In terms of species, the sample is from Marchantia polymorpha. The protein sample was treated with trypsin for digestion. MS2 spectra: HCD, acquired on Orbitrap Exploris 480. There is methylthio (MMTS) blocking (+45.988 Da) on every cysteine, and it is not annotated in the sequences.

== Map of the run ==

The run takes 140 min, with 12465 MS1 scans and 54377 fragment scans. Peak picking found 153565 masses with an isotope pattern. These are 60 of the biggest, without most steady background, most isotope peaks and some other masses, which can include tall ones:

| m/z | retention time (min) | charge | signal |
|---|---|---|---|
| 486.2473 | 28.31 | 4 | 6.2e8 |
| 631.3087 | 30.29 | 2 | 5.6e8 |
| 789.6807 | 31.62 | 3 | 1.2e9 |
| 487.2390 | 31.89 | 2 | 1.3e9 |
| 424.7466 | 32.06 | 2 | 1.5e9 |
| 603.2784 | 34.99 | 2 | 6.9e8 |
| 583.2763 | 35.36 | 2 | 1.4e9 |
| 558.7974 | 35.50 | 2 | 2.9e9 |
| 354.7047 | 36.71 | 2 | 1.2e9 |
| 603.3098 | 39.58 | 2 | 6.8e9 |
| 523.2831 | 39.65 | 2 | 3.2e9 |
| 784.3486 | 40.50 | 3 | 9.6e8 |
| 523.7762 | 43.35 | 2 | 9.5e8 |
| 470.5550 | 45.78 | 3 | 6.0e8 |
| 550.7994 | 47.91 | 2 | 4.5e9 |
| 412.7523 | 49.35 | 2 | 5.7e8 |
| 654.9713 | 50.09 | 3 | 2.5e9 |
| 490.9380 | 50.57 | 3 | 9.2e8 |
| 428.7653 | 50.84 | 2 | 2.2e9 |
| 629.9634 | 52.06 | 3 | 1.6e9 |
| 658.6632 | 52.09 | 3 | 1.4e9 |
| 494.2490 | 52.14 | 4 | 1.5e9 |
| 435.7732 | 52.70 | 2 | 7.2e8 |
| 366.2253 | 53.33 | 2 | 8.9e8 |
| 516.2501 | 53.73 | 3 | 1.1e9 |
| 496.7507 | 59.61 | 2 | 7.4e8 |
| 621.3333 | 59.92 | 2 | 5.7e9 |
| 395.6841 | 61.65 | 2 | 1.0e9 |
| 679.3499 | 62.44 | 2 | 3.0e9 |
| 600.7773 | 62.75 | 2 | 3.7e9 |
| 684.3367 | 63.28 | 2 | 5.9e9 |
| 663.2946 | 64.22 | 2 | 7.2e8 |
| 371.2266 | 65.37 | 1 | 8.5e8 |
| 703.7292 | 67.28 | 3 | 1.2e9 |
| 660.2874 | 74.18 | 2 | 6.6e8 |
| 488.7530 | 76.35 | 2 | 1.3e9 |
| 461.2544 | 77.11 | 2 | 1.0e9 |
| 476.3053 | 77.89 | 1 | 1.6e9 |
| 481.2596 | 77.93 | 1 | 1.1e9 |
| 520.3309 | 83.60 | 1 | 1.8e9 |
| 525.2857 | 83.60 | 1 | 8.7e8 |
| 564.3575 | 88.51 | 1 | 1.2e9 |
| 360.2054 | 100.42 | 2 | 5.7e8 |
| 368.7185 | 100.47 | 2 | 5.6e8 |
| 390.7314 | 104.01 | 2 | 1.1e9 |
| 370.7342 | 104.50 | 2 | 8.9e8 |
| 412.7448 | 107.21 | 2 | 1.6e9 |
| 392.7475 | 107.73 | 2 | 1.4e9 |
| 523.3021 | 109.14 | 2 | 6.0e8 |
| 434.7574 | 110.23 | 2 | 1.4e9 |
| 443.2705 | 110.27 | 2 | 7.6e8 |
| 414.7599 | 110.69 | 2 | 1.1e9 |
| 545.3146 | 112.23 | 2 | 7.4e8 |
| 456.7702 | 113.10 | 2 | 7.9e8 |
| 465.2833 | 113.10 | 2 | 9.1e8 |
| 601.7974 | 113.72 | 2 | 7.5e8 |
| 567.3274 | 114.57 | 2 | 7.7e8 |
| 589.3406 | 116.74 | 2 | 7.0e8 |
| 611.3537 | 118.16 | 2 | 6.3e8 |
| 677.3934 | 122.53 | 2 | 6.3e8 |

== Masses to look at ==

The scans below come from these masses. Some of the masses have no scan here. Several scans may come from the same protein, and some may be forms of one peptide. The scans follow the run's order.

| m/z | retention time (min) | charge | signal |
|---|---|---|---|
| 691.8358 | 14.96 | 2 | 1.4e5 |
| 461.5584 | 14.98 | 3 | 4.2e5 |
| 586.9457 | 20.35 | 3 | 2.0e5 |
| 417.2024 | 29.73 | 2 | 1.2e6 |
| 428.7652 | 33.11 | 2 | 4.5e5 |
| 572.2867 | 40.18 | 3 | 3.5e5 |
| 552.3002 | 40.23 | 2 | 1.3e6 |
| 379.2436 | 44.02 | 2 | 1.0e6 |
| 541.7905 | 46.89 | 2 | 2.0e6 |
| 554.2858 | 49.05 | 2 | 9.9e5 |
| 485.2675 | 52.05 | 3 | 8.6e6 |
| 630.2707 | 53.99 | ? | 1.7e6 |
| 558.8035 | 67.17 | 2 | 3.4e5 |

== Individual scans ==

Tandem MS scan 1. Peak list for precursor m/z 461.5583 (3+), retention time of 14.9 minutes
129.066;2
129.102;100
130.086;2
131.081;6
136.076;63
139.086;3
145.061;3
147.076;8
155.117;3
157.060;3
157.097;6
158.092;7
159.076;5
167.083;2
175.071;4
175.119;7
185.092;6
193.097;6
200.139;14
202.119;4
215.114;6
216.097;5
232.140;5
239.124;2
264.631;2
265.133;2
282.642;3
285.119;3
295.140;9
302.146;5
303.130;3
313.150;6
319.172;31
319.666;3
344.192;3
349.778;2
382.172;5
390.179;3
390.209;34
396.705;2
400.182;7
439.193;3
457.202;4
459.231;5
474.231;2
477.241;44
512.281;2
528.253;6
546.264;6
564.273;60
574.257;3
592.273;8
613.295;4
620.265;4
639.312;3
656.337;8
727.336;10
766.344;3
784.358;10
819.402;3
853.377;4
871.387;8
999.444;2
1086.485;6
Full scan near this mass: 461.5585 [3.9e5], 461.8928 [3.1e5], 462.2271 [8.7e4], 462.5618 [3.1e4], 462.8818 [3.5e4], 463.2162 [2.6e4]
Top hit: AKPSQSGYSSASGR
Probability: 0.99
Peak assignments: y1 (175.119); y2 (232.140); y3 (319.172); y4 (390.209); y5 (477.241); y5 2+ (239.124); y6 (564.273); y6 2+ (282.642); y7 (727.336); y8 (784.358); y9 (871.387); y10 (999.444); y11 (1086.485); y12 2+ (592.273); b2 (200.139); b5 (512.281); b7 (656.337); b8 (819.402); y1-NH3 (158.092); y2-NH3 (215.114); y3-NH3 (302.146); y5-H2O (459.231); y6-H2O (546.264); y8-H2O (766.344); y9-H2O (853.377); b7-NH3 (639.312); b7-H2O 2+ (319.666); int. SA-CO (131.081); int. SG (145.061); int. SS-CO (147.076); int. SS-H2O (157.060); int. PS-CO (157.097); int. SA (159.076); int. PS-H2O (167.083); int. SS (175.071); int. PS (185.092); int. SQ (216.097); int. SQS-H2O (285.119); int. PSQ-H2O (295.140); int. SQS (303.130); int. PSQ (313.150); int. PSQS (400.182); int. PSQSG (457.202); int. PSQSGY (620.265); imm(Y) (136.076)

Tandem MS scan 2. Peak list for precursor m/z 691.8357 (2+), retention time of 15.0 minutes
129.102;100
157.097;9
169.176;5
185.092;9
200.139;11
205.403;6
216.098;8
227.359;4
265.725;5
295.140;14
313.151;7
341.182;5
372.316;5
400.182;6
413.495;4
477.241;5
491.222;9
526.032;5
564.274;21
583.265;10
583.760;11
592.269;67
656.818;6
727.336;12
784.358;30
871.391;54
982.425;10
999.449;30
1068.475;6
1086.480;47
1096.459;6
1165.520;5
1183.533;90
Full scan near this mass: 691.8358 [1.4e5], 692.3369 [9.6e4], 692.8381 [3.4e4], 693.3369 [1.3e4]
Same neutral mass as scan 1, in a different charge state and at about the same time. The peaks in common include that scan's y5, y6, y7, y8, y9, y10, y11 and y12 2+.
Top hit: AKPSQSGYSSASGR
Probability: 0.99
Peak assignments: y5 (477.241); y6 (564.274); y7 (727.336); y8 (784.358); y9 (871.391); y10 (999.449); y11 (1086.480); y12 (1183.533); y12 2+ (592.269); b2 (200.139); y10-NH3 (982.425); y10-H2O 2+ (491.222); y11-H2O (1068.475); y12-H2O (1165.520); y12-H2O 2+ (583.265); y12-NH3 2+ (583.760); int. PS-CO (157.097); int. PS (185.092); int. SQ (216.098); int. PSQ-H2O (295.140); int. PSQ (313.151); int. PSQS (400.182)

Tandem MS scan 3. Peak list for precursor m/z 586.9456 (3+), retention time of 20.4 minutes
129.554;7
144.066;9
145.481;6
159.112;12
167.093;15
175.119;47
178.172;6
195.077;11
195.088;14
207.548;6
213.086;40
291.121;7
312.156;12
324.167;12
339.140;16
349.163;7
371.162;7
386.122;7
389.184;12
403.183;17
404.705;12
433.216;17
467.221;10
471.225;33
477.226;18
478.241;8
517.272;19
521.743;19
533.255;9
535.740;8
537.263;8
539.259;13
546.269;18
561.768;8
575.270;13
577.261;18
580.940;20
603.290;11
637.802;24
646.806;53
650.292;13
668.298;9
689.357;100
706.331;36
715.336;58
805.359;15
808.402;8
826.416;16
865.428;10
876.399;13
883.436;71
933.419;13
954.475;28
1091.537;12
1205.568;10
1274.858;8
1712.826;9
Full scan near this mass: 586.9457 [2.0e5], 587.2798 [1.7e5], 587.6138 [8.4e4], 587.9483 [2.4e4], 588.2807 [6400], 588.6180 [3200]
Top hit: [Acetyl]-TSVHSNHAGHTAINDR
Probability: 0.99
Peak assignments: y1 (175.119); y4 (517.272); y6 (689.357); y7 (826.416); y8 (883.436); y9 (954.475); y10 (1091.537); y10 2+ (546.269); y11 (1205.568); y11 2+ (603.290); y12 2+ (646.806); y13 2+ (715.336); y13 3+ (477.226); y15 3+ (539.259); b1 (144.066); b4 (467.221); b6 (668.298); b7 (805.359); b7 2+ (403.183); b8 (876.399); b9 (933.419); b10 2+ (535.740); y7-H2O 2+ (404.705); y8-H2O (865.428); y8-H2O 2+ (433.216); y10-H2O 2+ (537.263); y12-H2O 2+ (637.802); y13-H2O 2+ (706.331); b2-H2O (213.086); b3-H2O (312.156); b6-H2O (650.292); b11-H2O 2+ (577.261); precursor-H2O 3+ (580.940); int. GH-CO (167.093); int. GH (195.088); int. SVH (324.167); int. HSN (339.140)

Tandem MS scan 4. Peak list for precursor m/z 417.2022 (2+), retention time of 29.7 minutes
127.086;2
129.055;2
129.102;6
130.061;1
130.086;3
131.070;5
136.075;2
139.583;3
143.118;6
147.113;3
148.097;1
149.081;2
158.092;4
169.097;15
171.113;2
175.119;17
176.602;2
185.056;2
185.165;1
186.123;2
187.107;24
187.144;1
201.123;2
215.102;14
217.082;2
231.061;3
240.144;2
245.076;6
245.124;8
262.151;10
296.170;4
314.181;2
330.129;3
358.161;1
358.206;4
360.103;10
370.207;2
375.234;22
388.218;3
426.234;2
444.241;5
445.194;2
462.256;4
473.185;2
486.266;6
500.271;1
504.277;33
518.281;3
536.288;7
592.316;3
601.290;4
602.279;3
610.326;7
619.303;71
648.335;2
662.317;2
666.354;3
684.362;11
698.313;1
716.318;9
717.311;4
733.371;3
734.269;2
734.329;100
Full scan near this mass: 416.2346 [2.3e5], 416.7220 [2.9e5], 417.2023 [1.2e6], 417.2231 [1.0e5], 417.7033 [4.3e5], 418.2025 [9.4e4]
Top hit: VDDELSR
Probability: 0.99
Peak assignments: y1 (175.119); y2 (262.151); y3 (375.234); y4 (504.277); y5 (619.303); y6 (734.329); b2 (215.102); b3 (330.129); y1-NH3 (158.092); y2-NH3 (245.124); y3-NH3 (358.206); y4-H2O (486.266); y5-H2O (601.290); y5-NH3 (602.279); y6-H2O (716.318); a2 (187.107); int. LS (201.123); int. DE-CO (217.082); int. DD (231.061); int. DE (245.076); int. DEL (358.161); int. DDE (360.103); int. DELS (445.194); int. DDEL (473.185)

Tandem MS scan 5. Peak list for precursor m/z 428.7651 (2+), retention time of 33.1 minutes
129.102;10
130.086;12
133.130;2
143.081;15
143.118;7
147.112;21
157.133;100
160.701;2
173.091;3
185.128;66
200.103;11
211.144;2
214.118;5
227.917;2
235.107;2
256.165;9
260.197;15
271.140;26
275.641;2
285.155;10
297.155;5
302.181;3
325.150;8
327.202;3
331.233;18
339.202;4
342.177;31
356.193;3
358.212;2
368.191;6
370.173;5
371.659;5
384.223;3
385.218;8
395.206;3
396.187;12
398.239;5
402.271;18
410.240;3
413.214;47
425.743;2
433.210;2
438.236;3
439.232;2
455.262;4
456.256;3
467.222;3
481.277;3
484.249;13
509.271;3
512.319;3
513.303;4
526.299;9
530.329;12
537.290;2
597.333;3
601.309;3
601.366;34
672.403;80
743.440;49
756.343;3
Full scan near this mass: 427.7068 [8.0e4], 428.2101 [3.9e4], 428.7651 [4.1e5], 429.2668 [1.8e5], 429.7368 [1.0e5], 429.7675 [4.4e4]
Top hit: LAAAQAAIK
Probability: 0.99
Peak assignments: y1 (147.112); y2 (260.197); y3 (331.233); y4 (402.271); y5 (530.329); y6 (601.366); y7 (672.403); y8 (743.440); b2 (185.128); b3 (256.165); b4 (327.202); b5 (455.262); b6 (526.299); b7 (597.333); y1-H2O (129.102); y1-NH3 (130.086); y5-NH3 (513.303); b5-NH3 (438.236); b6-NH3 (509.271); a2 (157.133); int. AA (143.081); int. AQ (200.103); int. AAA (214.118); int. AAQ (271.140); int. AAAQ (342.177); int. QAAI (384.223)

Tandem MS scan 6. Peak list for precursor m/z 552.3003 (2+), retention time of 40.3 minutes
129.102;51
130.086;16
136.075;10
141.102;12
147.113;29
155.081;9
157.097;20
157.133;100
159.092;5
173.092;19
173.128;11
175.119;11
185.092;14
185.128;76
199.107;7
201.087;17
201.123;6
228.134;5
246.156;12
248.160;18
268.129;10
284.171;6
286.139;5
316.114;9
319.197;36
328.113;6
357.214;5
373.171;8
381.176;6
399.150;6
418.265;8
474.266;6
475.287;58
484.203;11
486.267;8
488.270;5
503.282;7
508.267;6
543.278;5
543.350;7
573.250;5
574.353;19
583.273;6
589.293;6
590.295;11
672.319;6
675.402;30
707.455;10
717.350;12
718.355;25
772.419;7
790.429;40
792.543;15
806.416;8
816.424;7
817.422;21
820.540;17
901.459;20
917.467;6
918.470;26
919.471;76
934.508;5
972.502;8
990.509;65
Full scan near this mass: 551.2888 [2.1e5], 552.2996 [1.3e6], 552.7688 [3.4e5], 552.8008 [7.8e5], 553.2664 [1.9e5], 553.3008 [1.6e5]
Top hit: IAEDTVGVATK
Probability: 0.99
Peak assignments: y1 (147.113); y2 (248.160); y3 (319.197); y4 (418.265); y5 (475.287); y6 (574.353); y7 (675.402); y8 (790.429); y9 (919.471); y10 (990.509); b2 (185.128); y1-H2O (129.102); y1-NH3 (130.086); y8-H2O (772.419); y9-H2O (901.459); y10-H2O (972.502); a2 (157.133); int. AT-H2O (155.081); int. VG (157.097); int. AT (173.092); int. TV-CO (173.128); int. AE (201.087); int. TV (201.123); int. GVA (228.134); int. AED (316.114); int. TVGV (357.214); int. DTVG (373.171)
Another precursor seems to contribute: SPTVQDVEAR, charge 2, m/z 551.28; its peaks: y1 (175.119); b2 (185.092); y2 (246.156); b3 (286.139); y4 (474.266); y5 (589.293); y6 (717.350); y7 (816.424); y8 (917.467)

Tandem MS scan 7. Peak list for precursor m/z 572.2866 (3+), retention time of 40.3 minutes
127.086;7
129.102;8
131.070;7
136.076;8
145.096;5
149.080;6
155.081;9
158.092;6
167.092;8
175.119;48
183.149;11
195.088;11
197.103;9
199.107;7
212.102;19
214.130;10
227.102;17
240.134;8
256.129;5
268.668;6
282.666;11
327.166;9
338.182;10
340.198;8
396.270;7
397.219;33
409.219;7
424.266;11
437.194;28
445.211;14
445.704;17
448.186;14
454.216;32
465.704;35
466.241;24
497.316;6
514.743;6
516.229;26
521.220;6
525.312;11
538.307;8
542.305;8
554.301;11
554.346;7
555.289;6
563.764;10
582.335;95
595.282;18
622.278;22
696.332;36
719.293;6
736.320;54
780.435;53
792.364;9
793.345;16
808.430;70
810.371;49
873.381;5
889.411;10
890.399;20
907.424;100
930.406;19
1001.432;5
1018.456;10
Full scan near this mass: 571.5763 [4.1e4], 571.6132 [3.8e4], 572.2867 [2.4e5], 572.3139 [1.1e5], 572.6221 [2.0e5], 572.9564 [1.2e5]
Top hit: GRPITGPEPNTEQYR
Probability: 0.99
Peak assignments: y1 (175.119); y2 (338.182); y3 (466.241); y4 (595.282); y5 (696.332); y6 (810.371); y7 (907.424); y7 2+ (454.216); b2 (214.130); b4 (424.266); b5 (525.312); b6 (582.335); b7 2+ (340.198); b8 (808.430); y1-NH3 (158.092); y6-H2O (792.364); y6-NH3 (793.345); y7-H2O (889.411); y7-NH3 (890.399); y7-H2O 2+ (445.211); y7-NH3 2+ (445.704); y8-H2O (1018.456); b2-NH3 (197.103); b6-H2O 2+ (282.666); a4 (396.270); a5 (497.316); a8 (780.435); int. GP-CO (127.086); int. GP (155.081); int. PE-CO (199.107); int. PN (212.102); int. PE (227.102); int. TGP (256.129); imm(Y) (136.076)

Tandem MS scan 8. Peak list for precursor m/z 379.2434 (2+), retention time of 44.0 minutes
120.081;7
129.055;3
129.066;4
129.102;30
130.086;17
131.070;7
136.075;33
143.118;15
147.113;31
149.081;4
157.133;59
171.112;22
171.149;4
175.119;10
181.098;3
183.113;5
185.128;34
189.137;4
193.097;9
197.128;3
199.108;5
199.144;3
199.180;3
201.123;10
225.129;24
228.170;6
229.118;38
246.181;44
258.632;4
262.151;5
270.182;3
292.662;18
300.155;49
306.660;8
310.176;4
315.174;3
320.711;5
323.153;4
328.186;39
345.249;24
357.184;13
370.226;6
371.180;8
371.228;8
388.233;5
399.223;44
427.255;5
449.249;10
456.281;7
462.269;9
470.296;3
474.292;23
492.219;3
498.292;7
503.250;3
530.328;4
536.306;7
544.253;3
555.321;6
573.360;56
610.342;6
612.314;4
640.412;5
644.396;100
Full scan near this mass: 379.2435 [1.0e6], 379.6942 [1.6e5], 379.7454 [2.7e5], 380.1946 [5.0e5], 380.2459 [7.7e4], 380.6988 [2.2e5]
Top hit: IAVEVVK
Probability: 0.99
Peak assignments: y1 (147.113); y2 (246.181); y3 (345.249); y4 (474.292); y5 (573.360); y6 (644.396); b2 (185.128); y1-H2O (129.102); y1-NH3 (130.086); y2-H2O (228.170); y4-H2O (456.281); a2 (157.133); int. AV-CO (143.118); int. AV (171.112); int. VV-CO (171.149); int. VV (199.144); int. VE-CO (201.123); int. VE (229.118); int. AVE (300.155); int. VEV-H2O (310.176); int. VEV (328.186); int. AVEV (399.223); int. VEVV (427.255)

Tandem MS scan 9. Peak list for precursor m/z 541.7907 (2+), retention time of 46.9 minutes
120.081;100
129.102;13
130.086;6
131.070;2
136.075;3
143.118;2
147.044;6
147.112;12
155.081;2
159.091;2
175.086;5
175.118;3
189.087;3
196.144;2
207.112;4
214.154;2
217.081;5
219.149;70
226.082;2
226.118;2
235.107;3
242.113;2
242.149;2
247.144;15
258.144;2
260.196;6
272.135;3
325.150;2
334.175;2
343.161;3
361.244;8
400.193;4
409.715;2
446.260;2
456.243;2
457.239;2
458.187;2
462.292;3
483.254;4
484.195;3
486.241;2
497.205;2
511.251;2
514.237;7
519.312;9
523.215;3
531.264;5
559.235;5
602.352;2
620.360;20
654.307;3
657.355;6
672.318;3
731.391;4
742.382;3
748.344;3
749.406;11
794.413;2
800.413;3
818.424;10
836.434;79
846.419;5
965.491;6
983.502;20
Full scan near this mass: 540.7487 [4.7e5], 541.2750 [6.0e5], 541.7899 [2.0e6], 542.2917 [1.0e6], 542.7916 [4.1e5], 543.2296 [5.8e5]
Top hit: VFSETGTTLK
Probability: 0.99
Peak assignments: y1 (147.112); y2 (260.196); y3 (361.244); y4 (462.292); y5 (519.312); y6 (620.360); y7 (749.406); y8 (836.434); y9 (983.502); b2 (247.144); b3 (334.175); y1-H2O (129.102); y1-NH3 (130.086); y6-H2O (602.352); y7-H2O (731.391); y8-H2O (818.424); y8-H2O 2+ (409.715); y9-H2O (965.491); y9-H2O 2+ (483.254); a2 (219.149); int. SE-CO (189.087); int. FS-CO (207.112); int. SE (217.081); int. FS (235.107); imm(F) (120.081)

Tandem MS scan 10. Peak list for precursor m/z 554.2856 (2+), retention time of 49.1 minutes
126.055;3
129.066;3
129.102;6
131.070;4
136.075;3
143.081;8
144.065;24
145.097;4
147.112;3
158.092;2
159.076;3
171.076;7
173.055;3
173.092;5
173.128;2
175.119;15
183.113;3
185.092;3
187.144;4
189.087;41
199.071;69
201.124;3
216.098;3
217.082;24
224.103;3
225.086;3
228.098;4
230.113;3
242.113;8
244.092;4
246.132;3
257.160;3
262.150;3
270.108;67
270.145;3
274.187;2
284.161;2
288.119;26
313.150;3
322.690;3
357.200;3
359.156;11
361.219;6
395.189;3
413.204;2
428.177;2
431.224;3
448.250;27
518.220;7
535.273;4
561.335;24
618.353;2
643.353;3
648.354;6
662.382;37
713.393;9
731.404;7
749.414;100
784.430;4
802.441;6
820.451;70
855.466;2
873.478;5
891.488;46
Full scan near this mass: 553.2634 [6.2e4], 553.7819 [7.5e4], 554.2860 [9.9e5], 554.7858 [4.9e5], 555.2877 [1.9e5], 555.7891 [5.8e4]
Top hit: DTAASTLSSVR
Probability: 0.99
Peak assignments: y1 (175.119); y2 (274.187); y3 (361.219); y4 (448.250); y5 (561.335); y6 (662.382); y7 (749.414); y8 (820.451); y9 (891.488); b2 (217.082); b3 (288.119); b4 (359.156); y1-NH3 (158.092); y2-NH3 (257.160); y4-NH3 (431.224); y6-H2O 2+ (322.690); y7-H2O (731.404); y8-H2O (802.441); y9-H2O (873.478); b2-H2O (199.071); b3-H2O (270.108); b5-H2O (428.177); a2 (189.087); int. AA (143.081); int. TA-CO (145.097); int. AS (159.076); int. TA (173.092); int. LS-CO (173.128); int. LS-H2O (183.113); int. LS (201.124); int. AAS (230.113)

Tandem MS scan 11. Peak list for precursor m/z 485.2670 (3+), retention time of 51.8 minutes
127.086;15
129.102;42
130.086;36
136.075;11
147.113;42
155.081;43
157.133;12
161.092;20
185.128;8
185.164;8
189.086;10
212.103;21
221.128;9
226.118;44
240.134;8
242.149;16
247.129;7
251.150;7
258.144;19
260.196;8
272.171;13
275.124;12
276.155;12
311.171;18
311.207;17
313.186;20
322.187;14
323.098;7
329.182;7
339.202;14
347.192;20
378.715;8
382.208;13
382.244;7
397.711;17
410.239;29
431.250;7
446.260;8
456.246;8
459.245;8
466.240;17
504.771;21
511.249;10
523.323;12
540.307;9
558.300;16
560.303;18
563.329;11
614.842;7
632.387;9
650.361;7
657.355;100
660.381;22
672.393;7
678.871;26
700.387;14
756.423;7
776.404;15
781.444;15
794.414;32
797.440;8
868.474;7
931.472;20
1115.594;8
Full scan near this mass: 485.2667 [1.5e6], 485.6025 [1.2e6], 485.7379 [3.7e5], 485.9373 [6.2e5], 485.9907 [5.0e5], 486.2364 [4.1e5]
Top hit: not identified

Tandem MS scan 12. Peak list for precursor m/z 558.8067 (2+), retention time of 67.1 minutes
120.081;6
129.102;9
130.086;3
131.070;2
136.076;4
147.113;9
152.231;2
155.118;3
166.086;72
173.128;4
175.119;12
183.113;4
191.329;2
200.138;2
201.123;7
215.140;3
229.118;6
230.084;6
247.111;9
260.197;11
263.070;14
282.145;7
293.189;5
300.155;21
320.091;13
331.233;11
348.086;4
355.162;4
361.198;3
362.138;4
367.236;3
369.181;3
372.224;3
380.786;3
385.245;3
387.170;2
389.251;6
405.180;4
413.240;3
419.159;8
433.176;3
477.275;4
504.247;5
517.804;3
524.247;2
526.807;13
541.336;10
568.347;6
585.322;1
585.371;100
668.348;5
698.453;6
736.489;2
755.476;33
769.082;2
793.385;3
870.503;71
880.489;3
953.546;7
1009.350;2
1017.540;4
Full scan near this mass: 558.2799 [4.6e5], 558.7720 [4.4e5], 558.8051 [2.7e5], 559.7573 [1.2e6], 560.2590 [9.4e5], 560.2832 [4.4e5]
Top hit: VM[Oxidation]DGLPVTIR
Probability: 0.99
Peak assignments: y1 (175.119); y3 (389.251); y5 (585.371); y5 2+ (293.189); y6 (698.453); y7 (755.476); y8 (870.503); y9 (1017.540); b2 (247.111); b3 (362.138); b4 (419.159); y3-NH3 (372.224); y5-NH3 (568.347); y9-CH4SO (953.546); b2-CH4SO (183.113); b4-CH4SO (355.162); precursor-CH4SO 2+ (526.807); int. VT-CO (173.128); int. VT (201.123); int. TI (215.140); int. M[Oxidation]D (263.070); int. M[Oxidation]DG (320.091); int. GLPV (367.236); int. M[Oxidation]DGL (433.176)

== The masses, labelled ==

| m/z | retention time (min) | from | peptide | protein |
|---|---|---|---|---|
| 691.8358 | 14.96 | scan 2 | AKPSQSGYSSASGR | t-SNARE coiled-coil homology domain-containing protein (A0AAF6BWV0) |
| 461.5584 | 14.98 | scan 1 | AKPSQSGYSSASGR | t-SNARE coiled-coil homology domain-containing protein (A0AAF6BWV0) |
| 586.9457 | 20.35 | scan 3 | [Acetyl]-TSVHSNHAGHTAINDR | t-SNARE coiled-coil homology domain-containing protein (A0AAF6BWV0) |
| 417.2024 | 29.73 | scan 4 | VDDELSR | t-SNARE coiled-coil homology domain-containing protein (A0AAF6BWV0) |
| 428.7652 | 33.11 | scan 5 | LAAAQAAIK | pyruvate, phosphate dikinase (A0A176VEY9) |
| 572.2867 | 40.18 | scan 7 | GRPITGPEPNTEQYR | t-SNARE coiled-coil homology domain-containing protein (A0AAF6BWV0) |
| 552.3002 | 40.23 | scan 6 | IAEDTVGVATK | t-SNARE coiled-coil homology domain-containing protein (A0AAF6BWV0) |
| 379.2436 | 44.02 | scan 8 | IAVEVVK | pyruvate, phosphate dikinase (A0A176VEY9) |
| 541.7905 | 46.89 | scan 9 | VFSETGTTLK | pyruvate, phosphate dikinase (A0A176VEY9) |
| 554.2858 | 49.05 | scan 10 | DTAASTLSSVR | t-SNARE coiled-coil homology domain-containing protein (A0AAF6BWV0) |
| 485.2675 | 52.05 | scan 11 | unlabelled | - |
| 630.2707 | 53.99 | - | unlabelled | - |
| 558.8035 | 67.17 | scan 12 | VM[Oxidation]DGLPVTIR | pyruvate, phosphate dikinase (A0A176VEY9) |

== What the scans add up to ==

- Scans 1, 2, 3, 4, 6, 7 and 10: 6 peptides of t-SNARE coiled-coil homology domain-containing protein (Mp_7g06700, A0AAF6BWV0). These scans cover residues 2-17, 101-114, 182-192, 277-287, 309-315 and 336-350 of its 455 residues.
- Scans 5, 8, 9 and 12: 4 peptides of pyruvate, phosphate dikinase (AXG93_4273s1040, A0A176VEY9). These scans cover residues 565-571, 825-834, 946-955 and 1082-1090 of its 1090 residues.